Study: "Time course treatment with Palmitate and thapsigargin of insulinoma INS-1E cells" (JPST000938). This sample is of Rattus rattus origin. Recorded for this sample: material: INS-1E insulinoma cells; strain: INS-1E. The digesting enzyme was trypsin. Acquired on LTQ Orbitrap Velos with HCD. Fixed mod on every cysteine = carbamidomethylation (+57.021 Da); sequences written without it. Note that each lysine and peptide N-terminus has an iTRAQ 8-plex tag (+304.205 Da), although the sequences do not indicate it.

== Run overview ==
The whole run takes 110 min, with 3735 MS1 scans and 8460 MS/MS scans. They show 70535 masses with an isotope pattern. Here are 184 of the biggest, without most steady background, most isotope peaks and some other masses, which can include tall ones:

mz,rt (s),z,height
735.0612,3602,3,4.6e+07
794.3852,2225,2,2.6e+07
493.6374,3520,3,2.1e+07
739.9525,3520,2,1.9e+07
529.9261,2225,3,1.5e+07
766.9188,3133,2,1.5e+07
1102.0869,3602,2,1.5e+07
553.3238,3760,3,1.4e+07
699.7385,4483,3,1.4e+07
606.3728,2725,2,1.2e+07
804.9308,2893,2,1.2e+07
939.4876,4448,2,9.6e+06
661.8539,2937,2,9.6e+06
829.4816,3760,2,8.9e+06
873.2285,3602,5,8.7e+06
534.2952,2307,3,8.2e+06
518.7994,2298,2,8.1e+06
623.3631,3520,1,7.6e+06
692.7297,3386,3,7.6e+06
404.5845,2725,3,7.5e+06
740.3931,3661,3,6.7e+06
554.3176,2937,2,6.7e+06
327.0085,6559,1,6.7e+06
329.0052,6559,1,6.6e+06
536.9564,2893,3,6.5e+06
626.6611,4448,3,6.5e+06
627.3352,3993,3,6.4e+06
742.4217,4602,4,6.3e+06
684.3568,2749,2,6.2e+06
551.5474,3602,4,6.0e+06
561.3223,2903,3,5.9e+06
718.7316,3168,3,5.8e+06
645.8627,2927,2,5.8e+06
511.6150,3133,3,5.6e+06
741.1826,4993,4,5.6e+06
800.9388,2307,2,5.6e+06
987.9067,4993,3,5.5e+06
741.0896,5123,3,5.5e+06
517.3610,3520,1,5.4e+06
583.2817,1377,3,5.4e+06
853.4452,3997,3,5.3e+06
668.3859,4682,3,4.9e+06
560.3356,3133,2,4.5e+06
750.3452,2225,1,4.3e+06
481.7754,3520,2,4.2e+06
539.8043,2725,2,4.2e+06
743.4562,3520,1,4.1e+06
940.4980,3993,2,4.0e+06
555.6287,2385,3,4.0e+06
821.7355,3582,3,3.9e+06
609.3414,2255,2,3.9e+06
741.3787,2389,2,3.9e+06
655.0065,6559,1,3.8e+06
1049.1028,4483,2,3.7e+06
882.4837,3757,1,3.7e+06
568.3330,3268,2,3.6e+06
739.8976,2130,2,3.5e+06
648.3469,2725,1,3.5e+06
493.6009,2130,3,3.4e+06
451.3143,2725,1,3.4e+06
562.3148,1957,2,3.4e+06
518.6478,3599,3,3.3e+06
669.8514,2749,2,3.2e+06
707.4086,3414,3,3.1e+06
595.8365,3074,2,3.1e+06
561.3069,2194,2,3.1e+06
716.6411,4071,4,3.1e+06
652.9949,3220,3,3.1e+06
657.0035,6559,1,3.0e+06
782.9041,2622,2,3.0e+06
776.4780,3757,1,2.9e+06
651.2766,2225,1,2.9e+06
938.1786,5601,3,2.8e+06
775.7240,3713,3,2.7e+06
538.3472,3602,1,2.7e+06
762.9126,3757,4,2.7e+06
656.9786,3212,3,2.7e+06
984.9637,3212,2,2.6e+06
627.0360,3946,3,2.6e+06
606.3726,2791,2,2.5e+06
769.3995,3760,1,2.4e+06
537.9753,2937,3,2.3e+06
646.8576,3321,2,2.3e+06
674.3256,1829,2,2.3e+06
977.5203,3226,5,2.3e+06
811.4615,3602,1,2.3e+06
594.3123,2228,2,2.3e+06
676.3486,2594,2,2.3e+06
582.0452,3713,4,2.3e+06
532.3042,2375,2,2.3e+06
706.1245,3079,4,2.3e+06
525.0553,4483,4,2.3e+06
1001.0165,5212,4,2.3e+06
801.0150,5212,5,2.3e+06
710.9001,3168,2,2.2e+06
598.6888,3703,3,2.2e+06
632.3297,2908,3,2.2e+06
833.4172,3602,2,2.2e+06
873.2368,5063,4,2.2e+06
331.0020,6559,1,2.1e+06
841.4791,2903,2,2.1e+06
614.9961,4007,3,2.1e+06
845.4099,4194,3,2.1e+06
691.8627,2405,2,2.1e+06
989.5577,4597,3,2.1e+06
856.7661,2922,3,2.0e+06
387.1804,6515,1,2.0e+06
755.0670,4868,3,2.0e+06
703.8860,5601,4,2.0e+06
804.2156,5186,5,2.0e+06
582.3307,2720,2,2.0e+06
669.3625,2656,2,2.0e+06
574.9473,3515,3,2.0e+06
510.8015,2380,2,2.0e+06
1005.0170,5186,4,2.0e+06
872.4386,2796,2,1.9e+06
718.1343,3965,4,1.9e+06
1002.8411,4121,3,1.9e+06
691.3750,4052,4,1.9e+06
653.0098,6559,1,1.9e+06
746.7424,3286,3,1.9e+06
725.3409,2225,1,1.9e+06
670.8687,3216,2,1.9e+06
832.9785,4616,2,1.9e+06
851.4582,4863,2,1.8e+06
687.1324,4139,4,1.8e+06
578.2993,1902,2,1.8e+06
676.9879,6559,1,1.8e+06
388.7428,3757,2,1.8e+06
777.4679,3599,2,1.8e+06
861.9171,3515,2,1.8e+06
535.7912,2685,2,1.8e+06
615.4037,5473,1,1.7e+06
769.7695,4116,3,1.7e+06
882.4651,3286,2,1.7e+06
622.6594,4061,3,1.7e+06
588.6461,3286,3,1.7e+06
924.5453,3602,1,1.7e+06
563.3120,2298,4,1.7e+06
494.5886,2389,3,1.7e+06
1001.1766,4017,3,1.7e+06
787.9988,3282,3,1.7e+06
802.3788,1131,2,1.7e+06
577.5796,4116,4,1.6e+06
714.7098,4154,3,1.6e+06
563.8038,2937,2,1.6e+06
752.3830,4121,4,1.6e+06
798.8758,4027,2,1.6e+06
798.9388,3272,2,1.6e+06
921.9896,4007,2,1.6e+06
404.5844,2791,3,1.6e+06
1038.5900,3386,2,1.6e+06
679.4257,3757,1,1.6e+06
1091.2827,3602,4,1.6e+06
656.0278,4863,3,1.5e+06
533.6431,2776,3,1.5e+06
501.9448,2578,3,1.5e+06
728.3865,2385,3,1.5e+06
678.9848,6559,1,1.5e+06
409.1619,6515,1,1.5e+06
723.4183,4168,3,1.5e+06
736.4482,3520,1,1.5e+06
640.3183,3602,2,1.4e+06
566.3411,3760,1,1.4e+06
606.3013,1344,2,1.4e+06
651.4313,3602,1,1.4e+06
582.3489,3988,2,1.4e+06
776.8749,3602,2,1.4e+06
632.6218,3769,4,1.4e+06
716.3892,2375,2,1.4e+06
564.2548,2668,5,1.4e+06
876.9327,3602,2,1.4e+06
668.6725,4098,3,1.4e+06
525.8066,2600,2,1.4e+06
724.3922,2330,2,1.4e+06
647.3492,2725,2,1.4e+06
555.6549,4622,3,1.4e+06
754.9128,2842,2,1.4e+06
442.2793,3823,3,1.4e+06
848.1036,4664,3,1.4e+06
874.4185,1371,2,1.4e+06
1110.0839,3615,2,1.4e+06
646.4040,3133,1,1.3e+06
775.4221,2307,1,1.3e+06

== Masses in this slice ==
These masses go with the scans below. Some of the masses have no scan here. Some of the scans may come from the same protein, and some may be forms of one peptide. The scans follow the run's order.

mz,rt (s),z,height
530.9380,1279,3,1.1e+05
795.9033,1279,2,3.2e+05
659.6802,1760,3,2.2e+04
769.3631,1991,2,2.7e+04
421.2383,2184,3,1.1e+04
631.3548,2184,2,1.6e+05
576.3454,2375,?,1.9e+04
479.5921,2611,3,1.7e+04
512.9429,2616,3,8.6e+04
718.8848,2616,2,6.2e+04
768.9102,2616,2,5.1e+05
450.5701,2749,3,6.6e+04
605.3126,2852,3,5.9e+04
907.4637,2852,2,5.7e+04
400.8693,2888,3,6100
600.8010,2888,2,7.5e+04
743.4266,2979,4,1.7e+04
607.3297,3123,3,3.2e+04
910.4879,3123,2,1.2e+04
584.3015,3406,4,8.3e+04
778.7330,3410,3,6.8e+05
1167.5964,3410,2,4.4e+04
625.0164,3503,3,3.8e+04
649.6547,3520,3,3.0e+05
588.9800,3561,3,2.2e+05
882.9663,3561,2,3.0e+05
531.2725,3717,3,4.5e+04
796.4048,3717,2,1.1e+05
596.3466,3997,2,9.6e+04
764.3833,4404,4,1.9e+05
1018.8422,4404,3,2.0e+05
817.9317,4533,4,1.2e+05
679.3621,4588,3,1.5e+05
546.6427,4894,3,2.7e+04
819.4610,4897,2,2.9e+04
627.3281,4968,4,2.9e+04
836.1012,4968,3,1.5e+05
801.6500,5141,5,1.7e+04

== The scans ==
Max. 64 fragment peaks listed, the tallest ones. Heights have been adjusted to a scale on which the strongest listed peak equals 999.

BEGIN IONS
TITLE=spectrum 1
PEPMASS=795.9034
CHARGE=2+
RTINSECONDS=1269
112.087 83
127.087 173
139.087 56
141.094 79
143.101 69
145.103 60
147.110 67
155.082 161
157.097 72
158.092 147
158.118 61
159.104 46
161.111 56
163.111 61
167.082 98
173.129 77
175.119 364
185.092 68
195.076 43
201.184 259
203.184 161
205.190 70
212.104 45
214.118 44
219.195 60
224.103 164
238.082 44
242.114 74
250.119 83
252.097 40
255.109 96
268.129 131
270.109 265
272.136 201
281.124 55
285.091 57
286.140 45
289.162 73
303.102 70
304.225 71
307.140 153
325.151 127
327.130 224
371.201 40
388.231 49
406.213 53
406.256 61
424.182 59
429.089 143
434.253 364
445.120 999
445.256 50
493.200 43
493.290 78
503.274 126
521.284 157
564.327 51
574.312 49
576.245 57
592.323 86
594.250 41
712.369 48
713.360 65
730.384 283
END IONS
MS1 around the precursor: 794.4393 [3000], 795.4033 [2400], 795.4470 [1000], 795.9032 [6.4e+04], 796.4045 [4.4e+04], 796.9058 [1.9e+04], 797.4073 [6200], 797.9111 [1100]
Putative peptide: ESAPGDGPSTVNR
Match probability: 0.99
Source protein: Ubiquitin-associated protein 2 (Ubap2, A0A0G2JYI7, Rattus norvegicus)
Fragment annotation: 175.119 = y1 +R | 289.162 = y2 +N | 388.231 = y3 +V | 730.384 = y7 | 434.253 = b1 +E | 521.284 = b2 +S | 592.323 = b3 +A | 158.092 = y1-17 | 272.136 = y2-17 | 371.201 = y3-17 | 712.369 = y7-18 | 713.360 = y7-17 | 503.274 = b2-18 | 574.312 = b3-18 | 406.256 = a1 | 493.290 = a2 | 564.327 = a3 | 224.103 = internal GPS-18 | 242.114 = internal GPS | 268.129 = internal PST-18 | 270.109 = internal PGD | 286.140 = internal PST | 327.130 = internal PGDG | 424.182 = internal PGDGP | 112.087 = immonium R-17

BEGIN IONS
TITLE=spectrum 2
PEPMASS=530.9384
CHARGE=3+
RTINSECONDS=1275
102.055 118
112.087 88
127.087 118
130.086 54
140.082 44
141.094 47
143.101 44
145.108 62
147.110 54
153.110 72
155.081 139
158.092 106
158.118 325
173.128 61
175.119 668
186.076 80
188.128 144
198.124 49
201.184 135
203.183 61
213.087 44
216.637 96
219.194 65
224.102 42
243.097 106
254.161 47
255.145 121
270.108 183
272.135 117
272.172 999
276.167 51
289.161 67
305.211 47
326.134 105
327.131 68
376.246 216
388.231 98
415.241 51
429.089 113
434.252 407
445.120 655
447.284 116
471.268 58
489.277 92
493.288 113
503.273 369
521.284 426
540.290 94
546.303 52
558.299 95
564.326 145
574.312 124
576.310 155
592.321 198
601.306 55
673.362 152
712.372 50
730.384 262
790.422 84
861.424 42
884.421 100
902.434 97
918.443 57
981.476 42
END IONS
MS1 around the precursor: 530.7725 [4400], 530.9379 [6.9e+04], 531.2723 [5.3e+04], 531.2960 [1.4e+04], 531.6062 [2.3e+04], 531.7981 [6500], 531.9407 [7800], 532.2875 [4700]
The same neutral mass as scan 1, in a different charge state and at about the same time. Recurring here: scan 1's b1, b2, b3, y1, y2, y3 and y7.
Putative peptide: ESAPGDGPSTVNR
Match probability: 0.99
Source protein: Ubiquitin-associated protein 2 (Ubap2, A0A0G2JYI7, Rattus norvegicus)
Fragment annotation: 175.119 = y1 +R | 289.161 = y2 +N | 388.231 = y3 +V | 489.277 = y4 +T | 576.310 = y5 +S | 673.362 = y6 +P | 730.384 = y7 +G | 902.434 = y9 +GD | 434.252 = b1 +E | 521.284 = b2 +S | 592.321 = b3 +A | 861.424 = b6 +PGD | 918.443 = b7 +G | 158.092 = y1-17 | 272.135 = y2-17 | 471.268 = y4-18 | 558.299 = y5-18 | 712.372 = y7-18 | 884.421 = y9-18 | 981.476 = y10-18 | 503.273 = b2-18 | 574.312 = b3-18 | 493.288 = a2 | 564.326 = a3 | 127.087 = internal PG-28 | 155.081 = internal PG | 270.108 = internal PGD | 327.131 = internal PGDG | 102.055 = immonium E | 112.087 = immonium R-17 | 305.211 = intact tag

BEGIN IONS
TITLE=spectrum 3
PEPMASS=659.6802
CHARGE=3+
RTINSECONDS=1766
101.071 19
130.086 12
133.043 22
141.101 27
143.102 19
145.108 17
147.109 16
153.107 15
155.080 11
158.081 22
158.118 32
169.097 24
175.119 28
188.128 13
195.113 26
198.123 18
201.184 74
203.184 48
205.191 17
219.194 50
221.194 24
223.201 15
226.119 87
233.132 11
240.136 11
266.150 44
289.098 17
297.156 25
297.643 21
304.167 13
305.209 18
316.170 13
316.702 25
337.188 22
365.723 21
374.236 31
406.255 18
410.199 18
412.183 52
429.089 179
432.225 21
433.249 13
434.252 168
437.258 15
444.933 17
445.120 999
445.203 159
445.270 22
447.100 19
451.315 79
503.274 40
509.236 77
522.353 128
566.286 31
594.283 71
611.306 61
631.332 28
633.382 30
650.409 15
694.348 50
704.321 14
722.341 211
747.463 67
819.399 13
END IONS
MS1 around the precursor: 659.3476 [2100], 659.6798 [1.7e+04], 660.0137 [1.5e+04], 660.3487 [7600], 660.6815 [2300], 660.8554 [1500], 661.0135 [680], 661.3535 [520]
Putative peptide: ECQPPAAGDPQAK
Match probability: 0.99
Source protein: TBC1 domain family member 9B (Tbc1d9b, F1LRL4, Rattus norvegicus)
Fragment annotation: 451.315 = y1 +K | 522.353 = y2 +A | 650.409 = y3 +Q | 747.463 = y4 +P | 374.236 = y4(2+) | 434.252 = b1 +E | 594.283 = b2 +C | 722.341 = b3 +Q | 819.399 = b4 +P | 633.382 = y3-17 | 365.723 = y4-17(2+) | 406.255 = a1 | 566.286 = a2 | 694.348 = a3 | 240.136 = internal PAA | 266.150 = internal PPA | 297.156 = internal PQA | 337.188 = internal PPAA | 412.183 = internal DPQA | 509.236 = internal PPAAGD | 101.071 = immonium Q | 133.043 = immonium C(cam) | 305.209 = intact tag

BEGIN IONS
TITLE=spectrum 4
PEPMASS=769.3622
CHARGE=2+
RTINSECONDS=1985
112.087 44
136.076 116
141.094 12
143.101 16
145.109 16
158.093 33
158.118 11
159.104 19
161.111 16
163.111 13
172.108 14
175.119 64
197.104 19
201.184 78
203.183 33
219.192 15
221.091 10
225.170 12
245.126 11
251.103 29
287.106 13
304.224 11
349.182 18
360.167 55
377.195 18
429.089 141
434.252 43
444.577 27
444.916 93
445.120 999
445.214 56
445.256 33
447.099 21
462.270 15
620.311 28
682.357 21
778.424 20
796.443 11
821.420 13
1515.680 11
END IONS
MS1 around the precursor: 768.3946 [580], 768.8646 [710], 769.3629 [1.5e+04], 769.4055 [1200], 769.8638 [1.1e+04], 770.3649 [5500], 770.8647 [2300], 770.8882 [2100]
Putative peptide: unassigned

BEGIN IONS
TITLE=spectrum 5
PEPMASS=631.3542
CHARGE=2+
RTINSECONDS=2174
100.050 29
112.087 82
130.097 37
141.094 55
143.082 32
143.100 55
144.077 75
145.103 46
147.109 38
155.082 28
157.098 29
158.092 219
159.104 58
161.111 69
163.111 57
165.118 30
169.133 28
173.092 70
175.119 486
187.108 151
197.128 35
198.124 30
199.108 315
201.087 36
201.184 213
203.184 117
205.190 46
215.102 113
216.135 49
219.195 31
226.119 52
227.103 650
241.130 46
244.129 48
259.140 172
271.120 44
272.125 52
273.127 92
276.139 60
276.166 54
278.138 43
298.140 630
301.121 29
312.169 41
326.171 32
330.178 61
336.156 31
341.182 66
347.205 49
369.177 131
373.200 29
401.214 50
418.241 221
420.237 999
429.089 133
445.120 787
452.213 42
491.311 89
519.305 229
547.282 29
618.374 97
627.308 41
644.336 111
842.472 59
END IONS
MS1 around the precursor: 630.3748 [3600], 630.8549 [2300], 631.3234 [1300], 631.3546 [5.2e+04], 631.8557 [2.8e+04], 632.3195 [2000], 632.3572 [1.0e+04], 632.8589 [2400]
Putative peptide: DVVPEAATR
Match probability: 0.99
Source protein: Dolichyl-phosphate-mannose--protein mannosyltransferase (Pomt2, A0A9K3Y6U6, Rattus norvegicus)
Fragment annotation: 175.119 = y1 +R | 276.166 = y2 +T | 347.205 = y3 +A | 418.241 = y4 +A | 547.282 = y5 +E | 644.336 = y6 +P | 842.472 = y8 +VV | 420.237 = b1 +D | 519.305 = b2 +V | 618.374 = b3 +V | 158.092 = y1-17 | 259.140 = y2-17 | 330.178 = y3-17 | 401.214 = y4-17 | 627.308 = y6-17 | 491.311 = a2 | 226.119 = internal AAT-18 | 244.129 = internal AAT | 272.125 = internal EAA | 298.140 = internal PEA | 326.171 = internal VPE | 369.177 = internal PEAA | 112.087 = immonium R-17

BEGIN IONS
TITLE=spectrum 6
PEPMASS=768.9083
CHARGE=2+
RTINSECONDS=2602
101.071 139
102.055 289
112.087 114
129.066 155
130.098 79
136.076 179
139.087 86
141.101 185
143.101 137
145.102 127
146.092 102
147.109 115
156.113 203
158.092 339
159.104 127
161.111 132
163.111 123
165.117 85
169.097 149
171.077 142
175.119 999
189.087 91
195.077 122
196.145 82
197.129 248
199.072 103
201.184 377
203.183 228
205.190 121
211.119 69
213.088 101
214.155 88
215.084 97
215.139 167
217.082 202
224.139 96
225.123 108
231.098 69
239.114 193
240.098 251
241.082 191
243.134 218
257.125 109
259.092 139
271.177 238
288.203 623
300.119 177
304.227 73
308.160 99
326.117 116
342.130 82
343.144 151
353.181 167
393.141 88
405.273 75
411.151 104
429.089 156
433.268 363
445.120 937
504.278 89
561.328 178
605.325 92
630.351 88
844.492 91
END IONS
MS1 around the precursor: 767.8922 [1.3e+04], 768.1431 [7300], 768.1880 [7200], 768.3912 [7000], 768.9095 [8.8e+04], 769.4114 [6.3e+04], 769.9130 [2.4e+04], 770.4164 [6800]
Putative peptide: QQLEETSEIR
Match probability: 0.99
Source protein: Microtubule-actin cross-linking factor 1 (Macf1, D3ZHV2, Rattus norvegicus)
Fragment annotation: 175.119 = y1 +R | 288.203 = y2 +I | 504.278 = y4 +SE | 605.325 = y5 +T | 433.268 = b1 +Q | 561.328 = b2 +Q | 158.092 = y1-17 | 271.177 = y2-17 | 405.273 = a1 | 101.071 = immonium Q | 102.055 = immonium E | 112.087 = immonium R-17

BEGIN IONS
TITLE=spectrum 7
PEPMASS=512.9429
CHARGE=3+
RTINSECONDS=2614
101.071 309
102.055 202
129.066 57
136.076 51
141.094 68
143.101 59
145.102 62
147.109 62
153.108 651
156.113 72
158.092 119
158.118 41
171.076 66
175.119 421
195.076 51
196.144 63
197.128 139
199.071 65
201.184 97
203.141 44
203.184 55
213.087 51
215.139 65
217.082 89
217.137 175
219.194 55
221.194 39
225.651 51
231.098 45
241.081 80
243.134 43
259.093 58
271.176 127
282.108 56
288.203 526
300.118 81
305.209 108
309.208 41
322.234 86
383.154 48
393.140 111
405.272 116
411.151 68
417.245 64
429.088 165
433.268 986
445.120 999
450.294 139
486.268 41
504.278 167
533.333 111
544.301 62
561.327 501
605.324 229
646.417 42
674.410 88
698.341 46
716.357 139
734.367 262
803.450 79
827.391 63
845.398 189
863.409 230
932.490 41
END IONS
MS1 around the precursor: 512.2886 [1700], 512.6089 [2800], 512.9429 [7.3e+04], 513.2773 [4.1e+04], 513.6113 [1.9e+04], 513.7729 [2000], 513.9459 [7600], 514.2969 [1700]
Same neutral mass as scan 6, in a different charge state and at about the same time. Recurring here: that scan's b1, b2, y1, y2, y4 and y5.
Putative peptide: QQLEETSEIR
Match probability: 0.99
Source protein: Microtubule-actin cross-linking factor 1 (Macf1, D3ZHV2, Rattus norvegicus)
Fragment annotation: 175.119 = y1 +R | 288.203 = y2 +I | 417.245 = y3 +E | 504.278 = y4 +S | 605.324 = y5 +T | 734.367 = y6 +E | 863.409 = y7 +E | 433.268 = b1 +Q | 561.327 = b2 +Q | 674.410 = b3 +L | 803.450 = b4 +E | 932.490 = b5 +E | 158.092 = y1-17 | 271.176 = y2-17 | 486.268 = y4-18 | 716.357 = y6-18 | 845.398 = y7-18 | 544.301 = b2-17 | 405.272 = a1 | 533.333 = a2 | 646.417 = a3 | 199.071 = internal SE-18 | 213.087 = internal ET-18 | 215.139 = internal LE-28 | 217.082 = internal SE | 231.098 = internal ET | 241.081 = internal EE-18 | 243.134 = internal LE | 259.093 = internal EE | 101.071 = immonium Q | 102.055 = immonium E | 305.209 = intact tag

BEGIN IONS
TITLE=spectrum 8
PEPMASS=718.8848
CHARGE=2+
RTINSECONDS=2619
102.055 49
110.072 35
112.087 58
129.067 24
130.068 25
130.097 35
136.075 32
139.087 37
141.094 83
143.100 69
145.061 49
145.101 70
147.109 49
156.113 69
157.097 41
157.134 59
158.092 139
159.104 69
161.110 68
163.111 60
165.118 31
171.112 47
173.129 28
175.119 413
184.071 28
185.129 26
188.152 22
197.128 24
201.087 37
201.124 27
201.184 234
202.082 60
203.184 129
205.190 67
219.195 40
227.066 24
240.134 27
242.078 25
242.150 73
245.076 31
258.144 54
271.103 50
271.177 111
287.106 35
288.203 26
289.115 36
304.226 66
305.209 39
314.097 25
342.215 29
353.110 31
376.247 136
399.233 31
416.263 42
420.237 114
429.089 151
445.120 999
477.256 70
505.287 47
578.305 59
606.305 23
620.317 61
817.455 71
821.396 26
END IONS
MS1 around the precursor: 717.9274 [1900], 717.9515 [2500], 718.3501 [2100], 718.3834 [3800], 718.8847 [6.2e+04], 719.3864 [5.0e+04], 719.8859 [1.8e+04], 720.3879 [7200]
Putative peptide: AEDSGGSLGALR
Match probability: 0.99
Source protein: RAS protein activator like 1 (Rasal1, D3ZHY9, Rattus norvegicus)
Fragment annotation: 175.119 = y1 +R | 288.203 = y2 +L | 416.263 = y4 +GA | 817.455 = y9 | 376.247 = b1 +A | 505.287 = b2 +E | 620.317 = b3 +D | 821.396 = b6 +SGG | 158.092 = y1-17 | 271.177 = y2-17 | 342.215 = y3-17 | 399.233 = y4-17 | 184.071 = internal SGG-18 | 202.082 = internal SGG | 240.134 = internal GSL-18 | 242.150 = internal LGA | 258.144 = internal GSL | 289.115 = internal SGGS | 102.055 = immonium E | 112.087 = immonium R-17 | 305.209 = intact tag

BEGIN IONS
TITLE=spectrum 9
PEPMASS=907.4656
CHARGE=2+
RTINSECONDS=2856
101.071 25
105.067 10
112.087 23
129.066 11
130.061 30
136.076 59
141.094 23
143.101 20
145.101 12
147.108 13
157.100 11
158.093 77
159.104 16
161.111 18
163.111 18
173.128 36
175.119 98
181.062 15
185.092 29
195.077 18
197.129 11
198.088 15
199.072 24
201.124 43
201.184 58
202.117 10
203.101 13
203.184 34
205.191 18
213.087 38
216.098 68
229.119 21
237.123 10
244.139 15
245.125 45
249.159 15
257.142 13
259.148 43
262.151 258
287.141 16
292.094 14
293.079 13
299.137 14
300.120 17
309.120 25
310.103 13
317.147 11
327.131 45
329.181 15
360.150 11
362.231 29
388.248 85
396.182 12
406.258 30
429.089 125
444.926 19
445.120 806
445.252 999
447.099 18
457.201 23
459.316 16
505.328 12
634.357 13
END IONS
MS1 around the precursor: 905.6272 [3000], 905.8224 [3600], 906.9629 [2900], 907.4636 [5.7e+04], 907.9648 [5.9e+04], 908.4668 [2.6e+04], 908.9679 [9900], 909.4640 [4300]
Putative peptide: TVESQLYTNPDSR
Match probability: 0.90
Source protein: Dedicator of cytokinesis protein 4 (Dock4, A0A8I5ZNR8, Rattus norvegicus)
Fragment annotation: 175.119 = y1 +R | 262.151 = y2 +S | 406.258 = b1 +T | 505.328 = b2 +V | 158.093 = y1-17 | 244.139 = y2-18 | 245.125 = y2-17 | 360.150 = y3-17 | 457.201 = y4-17 | 101.071 = immonium Q | 112.087 = immonium R-17 | 136.076 = immonium Y

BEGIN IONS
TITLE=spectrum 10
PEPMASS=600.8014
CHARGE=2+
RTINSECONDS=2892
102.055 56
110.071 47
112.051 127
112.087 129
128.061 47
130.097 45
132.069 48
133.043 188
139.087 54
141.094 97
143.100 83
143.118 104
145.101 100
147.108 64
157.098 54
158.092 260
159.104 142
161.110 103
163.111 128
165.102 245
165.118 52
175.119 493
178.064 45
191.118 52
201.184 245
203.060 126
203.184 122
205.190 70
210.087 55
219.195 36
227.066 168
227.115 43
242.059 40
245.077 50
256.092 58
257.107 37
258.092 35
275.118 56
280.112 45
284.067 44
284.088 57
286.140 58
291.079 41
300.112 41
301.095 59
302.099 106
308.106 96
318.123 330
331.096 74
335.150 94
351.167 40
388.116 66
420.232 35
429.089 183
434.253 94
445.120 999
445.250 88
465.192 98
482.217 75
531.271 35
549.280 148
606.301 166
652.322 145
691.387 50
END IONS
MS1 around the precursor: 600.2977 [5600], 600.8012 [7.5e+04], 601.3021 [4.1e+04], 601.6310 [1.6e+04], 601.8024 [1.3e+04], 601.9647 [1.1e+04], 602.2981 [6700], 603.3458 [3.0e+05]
Putative peptide: EDGLFCR
Match probability: 0.99
Source protein: Insulin gene enhancer protein ISL-1 (Isl1, P61374, Rattus norvegicus)
Fragment annotation: 175.119 = y1 +R | 335.150 = y2 +C | 482.217 = y3 +F | 652.322 = y5 +GL | 434.253 = b1 +E | 549.280 = b2 +D | 606.301 = b3 +G | 158.092 = y1-17 | 318.123 = y2-17 | 465.192 = y3-17 | 531.271 = b2-18 | 286.140 = internal DGL | 102.055 = immonium E | 112.087 = immonium R-17 | 133.043 = immonium C(cam)

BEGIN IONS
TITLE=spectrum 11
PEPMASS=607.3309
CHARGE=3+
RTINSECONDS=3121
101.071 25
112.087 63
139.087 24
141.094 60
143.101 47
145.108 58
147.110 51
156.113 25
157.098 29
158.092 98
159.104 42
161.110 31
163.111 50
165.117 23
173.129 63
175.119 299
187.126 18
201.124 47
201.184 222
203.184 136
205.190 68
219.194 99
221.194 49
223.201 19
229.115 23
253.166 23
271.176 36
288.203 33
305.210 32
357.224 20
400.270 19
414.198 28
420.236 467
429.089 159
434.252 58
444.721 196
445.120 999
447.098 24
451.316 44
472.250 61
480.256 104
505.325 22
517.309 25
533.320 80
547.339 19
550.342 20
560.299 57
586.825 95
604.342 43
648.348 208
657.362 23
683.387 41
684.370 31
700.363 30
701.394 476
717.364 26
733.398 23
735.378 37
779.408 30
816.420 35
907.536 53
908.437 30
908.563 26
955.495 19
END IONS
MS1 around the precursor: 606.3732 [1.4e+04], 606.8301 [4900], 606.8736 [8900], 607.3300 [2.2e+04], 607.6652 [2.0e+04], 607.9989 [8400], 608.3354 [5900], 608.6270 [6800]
Putative peptide: DIDSLRDPSTQLR
Match probability: 0.99
Source protein: Cation-independent mannose-6-phosphate receptor (Igf2r, G3V824, Rattus norvegicus)
Fragment annotation: 175.119 = y1 +R | 288.203 = y2 +L | 517.309 = y4 +TQ | 604.342 = y5 +S | 701.394 = y6 +P | 816.420 = y7 +D | 586.825 = y10(2+) +SLR | 420.236 = b1 +D | 533.320 = b2 +I | 648.348 = b3 +D | 735.378 = b4 +S | 560.299 = b7(2+) +LRD | 158.092 = y1-17 | 271.176 = y2-17 | 683.387 = y6-18 | 684.370 = y6-17 | 955.495 = y8-17 | 717.364 = b4-18 | 505.325 = a2 | 357.224 = internal SLR | 414.198 = internal PSTQ | 472.250 = internal DSLR | 101.071 = immonium Q | 112.087 = immonium R-17 | 305.210 = intact tag

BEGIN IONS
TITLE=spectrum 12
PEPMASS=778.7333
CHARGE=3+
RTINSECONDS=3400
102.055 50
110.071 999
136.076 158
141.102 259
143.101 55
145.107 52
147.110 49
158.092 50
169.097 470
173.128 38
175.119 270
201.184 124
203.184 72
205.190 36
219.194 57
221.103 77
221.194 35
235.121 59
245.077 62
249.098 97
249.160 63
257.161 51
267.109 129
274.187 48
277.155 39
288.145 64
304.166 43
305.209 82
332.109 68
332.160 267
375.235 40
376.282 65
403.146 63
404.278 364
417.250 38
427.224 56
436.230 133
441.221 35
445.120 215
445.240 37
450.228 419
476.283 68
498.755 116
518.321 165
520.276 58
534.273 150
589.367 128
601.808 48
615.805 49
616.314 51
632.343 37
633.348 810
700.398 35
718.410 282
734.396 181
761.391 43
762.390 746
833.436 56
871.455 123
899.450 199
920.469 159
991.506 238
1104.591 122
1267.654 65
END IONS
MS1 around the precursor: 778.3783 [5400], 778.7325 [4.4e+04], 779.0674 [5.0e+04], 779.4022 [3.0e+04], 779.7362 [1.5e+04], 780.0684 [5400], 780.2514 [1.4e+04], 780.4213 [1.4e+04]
Putative peptide: VNDEHPAYLASDEITTVR
Match probability: 0.99
Source protein: Dynamin-like GTPase OPA1, mitochondrial (Opa1, Q2TA68, Rattus norvegicus)
Fragment annotation: 175.119 = y1 +R | 274.187 = y2 +V | 375.235 = y3 +T | 476.283 = y4 +T | 589.367 = y5 +I | 718.410 = y6 +E | 833.436 = y7 +D | 920.469 = y8 +S | 991.506 = y9 +A | 1104.591 = y10 +L | 1267.654 = y11 +Y | 404.278 = b1 +V | 518.321 = b2 +N | 633.348 = b3 +D | 762.390 = b4 +E | 899.450 = b5 +H | 450.228 = b5(2+) | 498.755 = b6(2+) +P | 534.273 = b7(2+) +A | 615.805 = b8(2+) +Y | 158.092 = y1-17 | 257.161 = y2-17 | 700.398 = y6-18 | 441.221 = b5-18(2+) | 376.282 = a1 | 734.396 = a4 | 871.455 = a5 | 141.102 = internal PA-28 | 169.097 = internal PA | 235.121 = internal HP | 245.077 = internal DE | 249.098 = internal EH-18 | 249.160 = internal YL-28 | 267.109 = internal EH | 277.155 = internal YL | 332.109 = internal SDE | 332.160 = internal PAY | 403.146 = internal ASDE | 445.240 = internal PAYL | 102.055 = immonium E | 110.071 = immonium H | 136.076 = immonium Y | 305.209 = intact tag | 616.314 = b8(2+) 13C

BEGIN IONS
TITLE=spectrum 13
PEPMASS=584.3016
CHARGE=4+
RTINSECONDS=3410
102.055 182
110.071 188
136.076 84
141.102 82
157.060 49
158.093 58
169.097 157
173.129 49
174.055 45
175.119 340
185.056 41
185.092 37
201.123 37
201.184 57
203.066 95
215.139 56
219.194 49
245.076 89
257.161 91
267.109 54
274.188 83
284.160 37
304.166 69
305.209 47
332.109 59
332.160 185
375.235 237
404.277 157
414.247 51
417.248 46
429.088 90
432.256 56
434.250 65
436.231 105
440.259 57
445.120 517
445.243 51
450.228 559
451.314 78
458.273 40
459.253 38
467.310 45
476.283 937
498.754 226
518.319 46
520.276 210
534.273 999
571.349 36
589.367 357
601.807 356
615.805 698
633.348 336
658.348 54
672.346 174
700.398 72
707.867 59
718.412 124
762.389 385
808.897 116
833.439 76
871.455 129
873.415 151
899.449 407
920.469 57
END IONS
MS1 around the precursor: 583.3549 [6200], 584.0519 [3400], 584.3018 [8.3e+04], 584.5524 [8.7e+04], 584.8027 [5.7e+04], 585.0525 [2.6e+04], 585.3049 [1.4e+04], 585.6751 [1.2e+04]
The same neutral mass as scan 12, in a different charge state and at about the same time. Shared peaks include that scan's y1, y2, y3, y4, y5, y6, y7 and y8.
Putative peptide: VNDEHPAYLASDEITTVR
Match probability: 0.99
Source protein: Dynamin-like GTPase OPA1, mitochondrial (Opa1, Q2TA68, Rattus norvegicus)
Fragment annotation: 175.119 = y1 +R | 274.188 = y2 +V | 375.235 = y3 +T | 476.283 = y4 +T | 589.367 = y5 +I | 718.412 = y6 +E | 833.439 = y7 +D | 920.469 = y8 +S | 404.277 = b1 +V | 518.319 = b2 +N | 633.348 = b3 +D | 762.389 = b4 +E | 899.449 = b5 +H | 450.228 = b5(2+) | 498.754 = b6(2+) +P | 534.273 = b7(2+) +A | 615.805 = b8(2+) +Y | 672.346 = b9(2+) +L | 707.867 = b10(2+) +A | 808.897 = b12(2+) +SD | 873.415 = b13(2+) +E | 158.093 = y1-17 | 257.161 = y2-17 | 458.273 = y4-18 | 459.253 = y4-17 | 571.349 = y5-18 | 700.398 = y6-18 | 871.455 = a5 | 141.102 = internal PA-28 | 169.097 = internal PA | 173.129 = internal TV-28 | 185.056 = internal SD-18 | 201.123 = internal TV | 203.066 = internal SD | 215.139 = internal IT | 245.076 = internal DE | 267.109 = internal EH | 332.109 = internal SDE | 332.160 = internal PAY | 445.243 = internal PAYL | 102.055 = immonium E | 110.071 = immonium H | 136.076 = immonium Y | 305.209 = intact tag

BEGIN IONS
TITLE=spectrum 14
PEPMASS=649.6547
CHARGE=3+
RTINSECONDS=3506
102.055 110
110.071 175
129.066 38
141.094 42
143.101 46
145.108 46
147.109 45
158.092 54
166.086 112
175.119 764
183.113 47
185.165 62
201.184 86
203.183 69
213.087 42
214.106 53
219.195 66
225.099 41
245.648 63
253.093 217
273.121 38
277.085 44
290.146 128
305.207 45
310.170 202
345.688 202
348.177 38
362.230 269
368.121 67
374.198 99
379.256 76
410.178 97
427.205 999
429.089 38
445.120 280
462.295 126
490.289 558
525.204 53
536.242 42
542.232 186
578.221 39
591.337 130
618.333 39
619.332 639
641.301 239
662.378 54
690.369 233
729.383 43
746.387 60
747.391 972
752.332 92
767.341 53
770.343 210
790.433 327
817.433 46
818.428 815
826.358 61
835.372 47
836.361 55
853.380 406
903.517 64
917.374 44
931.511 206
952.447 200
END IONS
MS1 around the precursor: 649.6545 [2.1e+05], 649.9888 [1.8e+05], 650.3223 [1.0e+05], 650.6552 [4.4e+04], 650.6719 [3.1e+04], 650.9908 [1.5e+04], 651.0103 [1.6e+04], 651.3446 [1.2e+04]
Putative peptide: GQEAGALVM[+15.9949]EVDHDR
Match probability: 0.99
Source protein: Ankyrin repeat domain 13 family, member D (Predicted) (Ankrd13d, A6HYX0, Rattus norvegicus)
Fragment annotation: 175.119 = y1 +R | 290.146 = y2 +D | 427.205 = y3 +H | 214.106 = y3(2+) | 542.232 = y4 +D | 641.301 = y5 +V | 770.343 = y6 +E | 917.374 = y7 +M[+15.9949] | 362.230 = b1 +G | 490.289 = b2 +Q | 619.332 = b3 +E | 690.369 = b4 +A | 747.391 = b5 +G | 818.428 = b6 +A | 931.511 = b7 +L | 158.092 = y1-17 | 273.121 = y2-17 | 410.178 = y3-17 | 525.204 = y4-17 | 752.332 = y6-18 | 853.380 = y7-64 | 952.447 = y8-64 | 729.383 = b5-18 | 462.295 = a2 | 591.337 = a3 | 662.378 = a4 | 790.433 = a6 | 903.517 = a7 | 129.066 = internal AG | 225.099 = internal DH-28 | 253.093 = internal DH | 277.085 = internal M[+15.9949]E | 368.121 = internal DHD | 102.055 = immonium E | 110.071 = immonium H | 305.207 = intact tag

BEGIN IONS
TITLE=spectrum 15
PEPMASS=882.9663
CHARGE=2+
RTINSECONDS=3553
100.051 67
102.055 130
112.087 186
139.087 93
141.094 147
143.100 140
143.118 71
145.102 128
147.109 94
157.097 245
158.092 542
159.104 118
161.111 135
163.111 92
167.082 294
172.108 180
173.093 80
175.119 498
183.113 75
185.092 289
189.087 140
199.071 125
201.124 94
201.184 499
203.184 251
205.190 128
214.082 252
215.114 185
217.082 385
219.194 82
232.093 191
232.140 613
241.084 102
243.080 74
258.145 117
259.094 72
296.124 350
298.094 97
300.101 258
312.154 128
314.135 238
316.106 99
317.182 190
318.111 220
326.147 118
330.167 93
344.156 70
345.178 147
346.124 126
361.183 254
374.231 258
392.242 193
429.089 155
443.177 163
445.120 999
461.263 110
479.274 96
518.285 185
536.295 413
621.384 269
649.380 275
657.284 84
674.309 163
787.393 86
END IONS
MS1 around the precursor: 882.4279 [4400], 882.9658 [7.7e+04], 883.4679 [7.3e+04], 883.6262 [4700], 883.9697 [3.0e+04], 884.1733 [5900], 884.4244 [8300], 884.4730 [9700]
Putative peptide: SSGLISELPSEEGR
Match probability: 0.99
Source protein: Capping protein regulator and myosin 1 linker 1 (Carmil1, A0A8I6A2B1, Rattus norvegicus)
Fragment annotation: 175.119 = y1 +R | 232.140 = y2 +G | 361.183 = y3 +E | 674.309 = y6 +PSE | 787.393 = y7 +L | 392.242 = b1 +S | 479.274 = b2 +S | 536.295 = b3 +G | 649.380 = b4 +L | 158.092 = y1-17 | 215.114 = y2-17 | 344.156 = y3-17 | 657.284 = y6-17 | 461.263 = b2-18 | 518.285 = b3-18 | 621.384 = a4 | 258.145 = internal SGL | 296.124 = internal PSE-18 | 312.154 = internal ISE-18 | 314.135 = internal PSE | 330.167 = internal ISE | 346.124 = internal SEE | 443.177 = internal PSEE | 102.055 = immonium E | 112.087 = immonium R-17

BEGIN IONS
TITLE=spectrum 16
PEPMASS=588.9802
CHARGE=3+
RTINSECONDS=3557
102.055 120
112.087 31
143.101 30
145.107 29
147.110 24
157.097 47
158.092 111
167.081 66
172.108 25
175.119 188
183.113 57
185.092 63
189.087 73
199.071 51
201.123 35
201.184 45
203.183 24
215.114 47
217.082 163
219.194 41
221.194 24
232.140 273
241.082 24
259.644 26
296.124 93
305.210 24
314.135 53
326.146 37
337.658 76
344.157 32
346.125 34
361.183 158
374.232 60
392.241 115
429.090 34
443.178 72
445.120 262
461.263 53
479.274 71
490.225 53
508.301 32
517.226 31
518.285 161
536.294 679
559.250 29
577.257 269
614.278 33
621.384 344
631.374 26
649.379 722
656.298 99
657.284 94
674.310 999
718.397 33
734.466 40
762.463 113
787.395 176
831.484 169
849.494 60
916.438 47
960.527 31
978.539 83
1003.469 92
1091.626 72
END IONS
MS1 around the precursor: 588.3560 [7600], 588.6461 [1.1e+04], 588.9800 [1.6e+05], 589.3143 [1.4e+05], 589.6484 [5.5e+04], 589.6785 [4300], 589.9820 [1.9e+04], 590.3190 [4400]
Same neutral mass as scan 15, in a different charge state and at about the same time. The peaks in common include scan 15's b2, b3, b4, y1, y2, y3, y6 and y7.
Putative peptide: SSGLISELPSEEGR
Match probability: 0.99
Source protein: Capping protein regulator and myosin 1 linker 1 (Carmil1, A0A8I6A2B1, Rattus norvegicus)
Fragment annotation: 175.119 = y1 +R | 232.140 = y2 +G | 361.183 = y3 +E | 490.225 = y4 +E | 577.257 = y5 +S | 674.310 = y6 +P | 337.658 = y6(2+) | 787.395 = y7 +L | 916.438 = y8 +E | 1003.469 = y9 +S | 392.241 = b1 +S | 479.274 = b2 +S | 536.294 = b3 +G | 649.379 = b4 +L | 762.463 = b5 +I | 849.494 = b6 +S | 978.539 = b7 +E | 1091.626 = b8 +L | 158.092 = y1-17 | 215.114 = y2-17 | 344.157 = y3-17 | 559.250 = y5-18 | 656.298 = y6-18 | 657.284 = y6-17 | 461.263 = b2-18 | 518.285 = b3-18 | 631.374 = b4-18 | 831.484 = b6-18 | 960.527 = b7-18 | 508.301 = a3 | 621.384 = a4 | 734.466 = a5 | 157.097 = internal PS-28 | 167.081 = internal PS-18 | 183.113 = internal IS-18 | 185.092 = internal PS | 189.087 = internal SE-28 | 199.071 = internal SE-18 | 201.123 = internal IS | 217.082 = internal SE | 296.124 = internal PSE-18 | 314.135 = internal PSE | 346.125 = internal SEE | 443.178 = internal PSEE | 102.055 = immonium E | 112.087 = immonium R-17 | 305.210 = intact tag

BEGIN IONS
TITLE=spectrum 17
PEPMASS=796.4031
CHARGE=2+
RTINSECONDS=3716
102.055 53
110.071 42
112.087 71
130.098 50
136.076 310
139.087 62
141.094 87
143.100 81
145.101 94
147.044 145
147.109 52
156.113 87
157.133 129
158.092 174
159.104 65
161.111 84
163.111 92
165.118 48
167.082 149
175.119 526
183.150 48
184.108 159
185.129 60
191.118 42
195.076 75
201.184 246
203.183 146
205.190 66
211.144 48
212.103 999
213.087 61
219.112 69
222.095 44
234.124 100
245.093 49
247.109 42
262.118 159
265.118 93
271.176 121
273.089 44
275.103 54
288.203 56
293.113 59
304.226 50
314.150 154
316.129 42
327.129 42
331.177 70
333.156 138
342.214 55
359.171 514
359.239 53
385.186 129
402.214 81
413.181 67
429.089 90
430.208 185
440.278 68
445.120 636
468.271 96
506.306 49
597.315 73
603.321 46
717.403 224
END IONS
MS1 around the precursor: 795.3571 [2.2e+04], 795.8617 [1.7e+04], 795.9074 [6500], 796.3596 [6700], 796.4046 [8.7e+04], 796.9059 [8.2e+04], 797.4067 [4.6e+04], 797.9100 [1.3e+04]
Putative peptide: YEYDPNFAIR
Match probability: 0.99
Source protein: 5'-nucleotidase domain containing 3 (Nt5dc3, D3ZAI6, Rattus norvegicus)
Fragment annotation: 175.119 = y1 +R | 288.203 = y2 +I | 359.239 = y3 +A | 506.306 = y4 +F | 717.403 = y6 +PN | 468.271 = b1 +Y | 597.315 = b2 +E | 158.092 = y1-17 | 271.176 = y2-17 | 342.214 = y3-17 | 603.321 = y5-17 | 440.278 = a1 | 327.129 = internal DPN | 333.156 = internal NFA | 359.171 = internal PNF | 430.208 = internal PNFA | 102.055 = immonium E | 112.087 = immonium R-17 | 136.076 = immonium Y

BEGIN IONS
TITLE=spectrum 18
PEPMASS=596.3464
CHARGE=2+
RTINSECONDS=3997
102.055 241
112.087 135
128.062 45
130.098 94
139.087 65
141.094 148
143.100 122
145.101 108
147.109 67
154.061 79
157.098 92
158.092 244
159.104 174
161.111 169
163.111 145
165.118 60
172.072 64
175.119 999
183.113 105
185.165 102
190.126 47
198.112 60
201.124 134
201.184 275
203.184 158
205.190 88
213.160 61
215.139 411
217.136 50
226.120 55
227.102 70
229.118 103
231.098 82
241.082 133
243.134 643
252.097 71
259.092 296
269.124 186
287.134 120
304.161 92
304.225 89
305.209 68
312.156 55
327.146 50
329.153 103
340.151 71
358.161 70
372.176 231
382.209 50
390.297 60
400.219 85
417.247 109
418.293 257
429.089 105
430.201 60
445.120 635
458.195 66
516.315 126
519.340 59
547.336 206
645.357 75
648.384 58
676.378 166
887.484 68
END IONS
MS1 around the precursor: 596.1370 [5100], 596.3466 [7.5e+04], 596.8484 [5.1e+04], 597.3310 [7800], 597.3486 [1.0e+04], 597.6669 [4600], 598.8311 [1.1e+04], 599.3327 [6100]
Putative peptide: LEEVLER
Match probability: 0.99
Source protein: Spectrin, beta, non-erythrocytic 4 (Sptbn4, A0A0G2K677, Rattus norvegicus)
Fragment annotation: 175.119 = y1 +R | 304.161 = y2 +E | 417.247 = y3 +L | 516.315 = y4 +V | 645.357 = y5 +E | 418.293 = b1 +L | 547.336 = b2 +E | 676.378 = b3 +E | 158.092 = y1-17 | 287.134 = y2-17 | 400.219 = y3-17 | 390.297 = a1 | 519.340 = a2 | 648.384 = a3 | 340.151 = internal EEV-18 | 358.161 = internal EEV | 102.055 = immonium E | 112.087 = immonium R-17 | 305.209 = intact tag

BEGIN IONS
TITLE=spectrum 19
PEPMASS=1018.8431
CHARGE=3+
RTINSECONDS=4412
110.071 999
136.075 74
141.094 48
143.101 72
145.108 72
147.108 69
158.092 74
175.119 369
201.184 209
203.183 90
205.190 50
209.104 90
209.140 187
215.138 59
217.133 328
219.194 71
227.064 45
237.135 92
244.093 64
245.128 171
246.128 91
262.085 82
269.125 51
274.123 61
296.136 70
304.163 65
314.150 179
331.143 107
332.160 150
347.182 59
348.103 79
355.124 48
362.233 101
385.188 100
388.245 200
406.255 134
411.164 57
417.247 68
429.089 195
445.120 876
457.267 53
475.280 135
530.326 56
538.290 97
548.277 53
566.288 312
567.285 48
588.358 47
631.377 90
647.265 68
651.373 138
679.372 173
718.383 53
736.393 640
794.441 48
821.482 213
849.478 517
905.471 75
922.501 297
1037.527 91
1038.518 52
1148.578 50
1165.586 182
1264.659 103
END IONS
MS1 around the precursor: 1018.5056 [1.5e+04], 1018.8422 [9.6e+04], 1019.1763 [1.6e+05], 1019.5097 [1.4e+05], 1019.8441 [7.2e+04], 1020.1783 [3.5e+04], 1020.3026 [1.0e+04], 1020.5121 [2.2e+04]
Putative peptide: TCIGLPFSAEDSAHVQDQYTLLER
Match probability: 0.99
Source protein: Spermatogenesis-defective protein 39 homolog (Vipas39, Q5PQN6, Rattus norvegicus)
Fragment annotation: 175.119 = y1 +R | 304.163 = y2 +E | 417.247 = y3 +L | 530.326 = y4 +L | 631.377 = y5 +T | 794.441 = y6 +Y | 922.501 = y7 +Q | 1037.527 = y8 +D | 1165.586 = y9 +Q | 1264.659 = y10 +V | 406.255 = b1 +T | 566.288 = b2 +C | 679.372 = b3 +I | 736.393 = b4 +G | 849.478 = b5 +L | 158.092 = y1-17 | 905.471 = y7-17 | 1148.578 = y9-17 | 548.277 = b2-18 | 718.383 = b4-18 | 538.290 = a2 | 651.373 = a3 | 821.482 = a5 | 209.104 = internal AH | 209.140 = internal HV-28 | 215.138 = internal TL | 217.133 = internal PF-28 | 237.135 = internal HV | 244.093 = internal QD | 245.128 = internal PF | 246.128 = internal CI-28 | 274.123 = internal CI | 296.136 = internal SAH | 314.150 = internal PFS-18 | 331.143 = internal CIG | 332.160 = internal PFS | 411.164 = internal DSAH | 457.267 = internal TLLE | 647.265 = internal PFSAED | 110.071 = immonium H | 136.075 = immonium Y | 567.285 = b2 13C | 1038.518 = y8 13C

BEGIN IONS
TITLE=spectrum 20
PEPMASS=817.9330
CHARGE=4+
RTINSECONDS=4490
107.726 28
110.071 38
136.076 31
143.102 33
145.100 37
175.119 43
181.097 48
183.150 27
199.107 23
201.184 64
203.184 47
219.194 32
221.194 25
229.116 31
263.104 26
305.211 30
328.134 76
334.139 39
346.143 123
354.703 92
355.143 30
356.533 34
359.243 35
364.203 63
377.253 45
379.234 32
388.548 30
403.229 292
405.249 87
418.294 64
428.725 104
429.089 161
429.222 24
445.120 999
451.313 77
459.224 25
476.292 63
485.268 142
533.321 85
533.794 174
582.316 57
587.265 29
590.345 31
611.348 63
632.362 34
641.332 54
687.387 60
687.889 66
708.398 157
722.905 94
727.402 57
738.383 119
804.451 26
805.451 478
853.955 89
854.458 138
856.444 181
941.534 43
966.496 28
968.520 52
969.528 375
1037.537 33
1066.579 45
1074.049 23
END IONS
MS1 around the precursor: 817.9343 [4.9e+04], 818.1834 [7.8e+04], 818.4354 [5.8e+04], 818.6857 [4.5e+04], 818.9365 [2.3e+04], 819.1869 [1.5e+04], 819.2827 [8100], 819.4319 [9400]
Putative peptide: LDGHELPPPIAFDVEAPTM[+15.9949]LPPCK
Match probability: 0.99
Source protein: Nuclear RNA export factor 1 (Nxf1, O88984, Rattus norvegicus)
Fragment annotation: 451.313 = y1 +K | 611.348 = y2 +C | 708.398 = y3 +P | 354.703 = y3(2+) | 805.451 = y4 +P | 403.229 = y4(2+) | 418.294 = b1 +L | 533.321 = b2 +D | 590.345 = b3 +G | 727.402 = b4 +H | 364.203 = b4(2+) | 856.444 = b5 +E | 428.725 = b5(2+) | 969.528 = b6 +L | 485.268 = b6(2+) | 1066.579 = b7 +P | 533.794 = b7(2+) | 582.316 = b8(2+) +P | 687.387 = b10(2+) +PI | 722.905 = b11(2+) +A | 853.955 = b13(2+) +FD | 941.534 = a6 | 181.097 = internal PT-18 | 199.107 = internal PT | 229.116 = internal VE | 263.104 = internal FD | 328.134 = internal PTM[+15.9949]-18 | 334.139 = internal AFD | 346.143 = internal PTM[+15.9949] | 355.143 = internal PPC | 379.234 = internal PPIA | 405.249 = internal LPPP | 459.224 = internal PTM[+15.9949]L | 476.292 = internal PPPIA | 641.332 = internal PPIAFD | 110.071 = immonium H | 305.211 = intact tag | 429.222 = b5(2+) 13C | 687.889 = b10(2+) 13C | 854.458 = b13(2+) 13C

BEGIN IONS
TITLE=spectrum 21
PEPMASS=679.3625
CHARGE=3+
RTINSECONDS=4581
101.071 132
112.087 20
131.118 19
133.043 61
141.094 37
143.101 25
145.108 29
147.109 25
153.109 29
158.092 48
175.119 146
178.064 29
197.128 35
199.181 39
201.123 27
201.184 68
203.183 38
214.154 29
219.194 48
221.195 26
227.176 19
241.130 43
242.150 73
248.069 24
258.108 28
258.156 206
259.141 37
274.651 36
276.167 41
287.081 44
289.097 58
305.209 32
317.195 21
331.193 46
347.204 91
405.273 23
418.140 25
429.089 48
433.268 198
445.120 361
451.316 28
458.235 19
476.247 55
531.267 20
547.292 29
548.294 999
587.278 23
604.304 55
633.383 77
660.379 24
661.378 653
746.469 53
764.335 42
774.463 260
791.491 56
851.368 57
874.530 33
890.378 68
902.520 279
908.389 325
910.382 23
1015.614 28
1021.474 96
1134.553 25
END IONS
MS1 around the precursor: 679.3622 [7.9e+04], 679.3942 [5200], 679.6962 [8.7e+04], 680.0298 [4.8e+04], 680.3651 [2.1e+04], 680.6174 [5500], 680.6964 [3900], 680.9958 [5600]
Putative peptide: QDLLQLLGSCQEATR
Match probability: 0.99
Source protein: UMP-CMP kinase 2, mitochondrial (Cmpk2, D3ZC63, Rattus norvegicus)
Fragment annotation: 175.119 = y1 +R | 276.167 = y2 +T | 347.204 = y3 +A | 476.247 = y4 +E | 604.304 = y5 +Q | 764.335 = y6 +C | 851.368 = y7 +S | 908.389 = y8 +G | 1021.474 = y9 +L | 1134.553 = y10 +L | 433.268 = b1 +Q | 548.294 = b2 +D | 661.378 = b3 +L | 774.463 = b4 +L | 902.520 = b5 +Q | 1015.614 = b6 +L | 158.092 = y1-17 | 258.156 = y2-18 | 259.141 = y2-17 | 458.235 = y4-18 | 587.278 = y5-17 | 890.378 = y8-18 | 531.267 = b2-17 | 405.273 = a1 | 633.383 = a3 | 746.469 = a4 | 874.530 = a5 | 199.181 = internal LL-28 | 214.154 = internal LQ-28 | 227.176 = internal LL | 242.150 = internal LQ | 248.069 = internal SC | 258.108 = internal QE | 289.097 = internal CQ | 418.140 = internal CQE | 101.071 = immonium Q | 112.087 = immonium R-17 | 133.043 = immonium C(cam) | 305.209 = intact tag

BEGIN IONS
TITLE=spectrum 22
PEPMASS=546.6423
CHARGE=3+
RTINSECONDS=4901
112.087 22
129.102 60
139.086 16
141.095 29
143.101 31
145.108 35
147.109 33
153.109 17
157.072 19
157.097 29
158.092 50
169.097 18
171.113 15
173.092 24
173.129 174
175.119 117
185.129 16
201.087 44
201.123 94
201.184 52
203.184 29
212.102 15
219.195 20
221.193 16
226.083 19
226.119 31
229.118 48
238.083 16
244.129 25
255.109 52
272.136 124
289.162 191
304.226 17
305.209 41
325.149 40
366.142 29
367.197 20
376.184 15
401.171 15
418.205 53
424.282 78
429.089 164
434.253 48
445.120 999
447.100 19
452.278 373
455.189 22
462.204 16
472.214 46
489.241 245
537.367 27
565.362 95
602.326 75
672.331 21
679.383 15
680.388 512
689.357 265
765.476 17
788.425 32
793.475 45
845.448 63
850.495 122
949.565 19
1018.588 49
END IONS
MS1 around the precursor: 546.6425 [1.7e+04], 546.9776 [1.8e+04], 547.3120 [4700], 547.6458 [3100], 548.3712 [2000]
Putative peptide: FLDLGVSIAENR
Match probability: 0.99
Source protein: RanBP-type and C3HC4-type zinc finger-containing protein 1 (Rbck1, Q62921, Rattus norvegicus)
Fragment annotation: 175.119 = y1 +R | 289.162 = y2 +N | 418.205 = y3 +E | 489.241 = y4 +A | 602.326 = y5 +I | 689.357 = y6 +S | 788.425 = y7 +V | 845.448 = y8 +G | 452.278 = b1 +F | 565.362 = b2 +L | 680.388 = b3 +D | 793.475 = b4 +L | 850.495 = b5 +G | 949.565 = b6 +V | 158.092 = y1-17 | 272.136 = y2-17 | 472.214 = y4-17 | 672.331 = y6-17 | 1018.588 = b7-18 | 424.282 = a1 | 537.367 = a2 | 765.476 = a4 | 129.102 = internal GV-28 | 157.097 = internal GV | 171.113 = internal LG | 173.092 = internal AE-28 | 173.129 = internal SI-28 | 185.129 = internal IA | 201.087 = internal AE | 201.123 = internal SI | 226.119 = internal GVS-18 | 229.118 = internal LD | 244.129 = internal GVS | 112.087 = immonium R-17 | 305.209 = intact tag

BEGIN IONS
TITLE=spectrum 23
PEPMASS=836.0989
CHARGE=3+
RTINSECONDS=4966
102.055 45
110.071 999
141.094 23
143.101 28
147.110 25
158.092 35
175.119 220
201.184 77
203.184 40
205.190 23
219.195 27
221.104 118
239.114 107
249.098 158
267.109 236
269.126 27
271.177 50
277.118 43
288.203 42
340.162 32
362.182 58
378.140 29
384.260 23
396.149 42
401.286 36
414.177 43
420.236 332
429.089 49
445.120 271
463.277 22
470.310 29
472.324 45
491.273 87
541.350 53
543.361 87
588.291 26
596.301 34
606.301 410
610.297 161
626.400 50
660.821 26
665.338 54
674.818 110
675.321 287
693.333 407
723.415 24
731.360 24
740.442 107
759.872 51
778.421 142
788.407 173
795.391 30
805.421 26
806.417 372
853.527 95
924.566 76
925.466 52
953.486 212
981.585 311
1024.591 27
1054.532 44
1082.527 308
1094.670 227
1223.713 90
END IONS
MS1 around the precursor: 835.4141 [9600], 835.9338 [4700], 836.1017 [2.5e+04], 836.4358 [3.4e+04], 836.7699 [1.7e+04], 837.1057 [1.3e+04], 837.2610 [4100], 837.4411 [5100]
Putative peptide: DADSLFEHELGALNM[+15.9949]AALLR
Match probability: 0.99
Source protein: Zinc finger CCCH type containing 13 (Zc3h13, E9PSN4, Rattus norvegicus)
Fragment annotation: 175.119 = y1 +R | 288.203 = y2 +L | 401.286 = y3 +L | 472.324 = y4 +A | 543.361 = y5 +A | 420.236 = b1 +D | 491.273 = b2 +A | 606.301 = b3 +D | 693.333 = b4 +S | 806.417 = b5 +L | 953.486 = b6 +F | 1082.527 = b7 +E | 610.297 = b8(2+) +H | 674.818 = b9(2+) +E | 731.360 = b10(2+) +L | 759.872 = b11(2+) +G | 795.391 = b12(2+) +A | 158.092 = y1-17 | 271.177 = y2-17 | 384.260 = y3-17 | 626.400 = y6-64 | 740.442 = y7-64 | 853.527 = y8-64 | 924.566 = y9-64 | 981.585 = y10-64 | 1094.670 = y11-64 | 1223.713 = y12-64 | 588.291 = b3-18 | 675.321 = b4-18 | 788.407 = b5-18 | 463.277 = a2 | 665.338 = a4 | 778.421 = a5 | 1054.532 = a7 | 239.114 = internal EH-28 | 249.098 = internal EH-18 | 267.109 = internal EH | 277.118 = internal FE | 378.140 = internal EHE-18 | 396.149 = internal EHE | 414.177 = internal FEH | 102.055 = immonium E | 110.071 = immonium H

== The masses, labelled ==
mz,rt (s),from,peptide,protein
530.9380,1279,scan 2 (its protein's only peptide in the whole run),ESAPGDGPSTVNR,Ubap2 (rests on one peptide)
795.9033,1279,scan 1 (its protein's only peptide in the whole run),ESAPGDGPSTVNR,Ubap2 (rests on one peptide)
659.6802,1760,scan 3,ECQPPAAGDPQAK,Tbc1d9b
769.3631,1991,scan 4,no label,-
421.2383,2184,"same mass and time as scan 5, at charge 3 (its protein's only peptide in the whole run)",DVVPEAATR,Pomt2 (rests on one peptide)
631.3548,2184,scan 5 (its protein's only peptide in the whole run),DVVPEAATR,Pomt2 (rests on one peptide)
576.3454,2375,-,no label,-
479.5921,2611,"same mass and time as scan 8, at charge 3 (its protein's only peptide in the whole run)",AEDSGGSLGALR,Rasal1 (rests on one peptide)
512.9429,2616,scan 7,QQLEETSEIR,Macf1
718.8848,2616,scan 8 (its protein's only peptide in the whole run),AEDSGGSLGALR,Rasal1 (rests on one peptide)
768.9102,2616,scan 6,QQLEETSEIR,Macf1
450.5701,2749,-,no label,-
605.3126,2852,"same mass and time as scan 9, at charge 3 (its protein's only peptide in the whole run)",TVESQLYTNPDSR,Dock4 (rests on one peptide)
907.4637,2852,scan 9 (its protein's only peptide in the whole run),TVESQLYTNPDSR,Dock4 (rests on one peptide)
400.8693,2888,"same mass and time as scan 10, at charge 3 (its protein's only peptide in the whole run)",EDGLFCR,Isl1 (rests on one peptide)
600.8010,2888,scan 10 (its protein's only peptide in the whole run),EDGLFCR,Isl1 (rests on one peptide)
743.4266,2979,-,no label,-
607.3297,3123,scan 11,DIDSLRDPSTQLR,Igf2r
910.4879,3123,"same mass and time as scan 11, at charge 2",DIDSLRDPSTQLR,Igf2r
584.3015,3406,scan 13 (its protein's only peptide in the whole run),VNDEHPAYLASDEITTVR,Opa1 (rests on one peptide)
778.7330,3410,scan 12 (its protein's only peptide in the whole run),VNDEHPAYLASDEITTVR,Opa1 (rests on one peptide)
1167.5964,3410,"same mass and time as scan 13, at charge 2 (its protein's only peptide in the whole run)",VNDEHPAYLASDEITTVR,Opa1 (rests on one peptide)
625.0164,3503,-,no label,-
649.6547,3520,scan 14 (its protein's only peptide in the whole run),GQEAGALVM[+15.9949]EVDHDR,Ankrd13d (rests on one peptide)
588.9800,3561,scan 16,SSGLISELPSEEGR,Carmil1
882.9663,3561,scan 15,SSGLISELPSEEGR,Carmil1
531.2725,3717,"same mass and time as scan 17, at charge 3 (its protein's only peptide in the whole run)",YEYDPNFAIR,Nt5dc3 (rests on one peptide)
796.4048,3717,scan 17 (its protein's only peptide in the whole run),YEYDPNFAIR,Nt5dc3 (rests on one peptide)
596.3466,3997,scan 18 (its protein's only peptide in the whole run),LEEVLER,Sptbn4 (rests on one peptide)
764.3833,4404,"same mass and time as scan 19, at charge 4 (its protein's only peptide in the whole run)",TCIGLPFSAEDSAHVQDQYTLLER,Vipas39 (rests on one peptide)
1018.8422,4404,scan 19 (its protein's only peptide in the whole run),TCIGLPFSAEDSAHVQDQYTLLER,Vipas39 (rests on one peptide)
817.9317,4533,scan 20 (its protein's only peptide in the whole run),LDGHELPPPIAFDVEAPTM[+15.9949]LPPCK,Nxf1 (rests on one peptide)
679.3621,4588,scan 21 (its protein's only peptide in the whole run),QDLLQLLGSCQEATR,Cmpk2 (rests on one peptide)
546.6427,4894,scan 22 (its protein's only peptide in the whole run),FLDLGVSIAENR,Rbck1 (rests on one peptide)
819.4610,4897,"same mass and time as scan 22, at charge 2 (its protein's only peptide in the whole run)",FLDLGVSIAENR,Rbck1 (rests on one peptide)
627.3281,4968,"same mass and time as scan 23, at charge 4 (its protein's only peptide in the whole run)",DADSLFEHELGALNM[+15.9949]AALLR,Zc3h13 (rests on one peptide)
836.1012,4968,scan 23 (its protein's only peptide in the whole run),DADSLFEHELGALNM[+15.9949]AALLR,Zc3h13 (rests on one peptide)
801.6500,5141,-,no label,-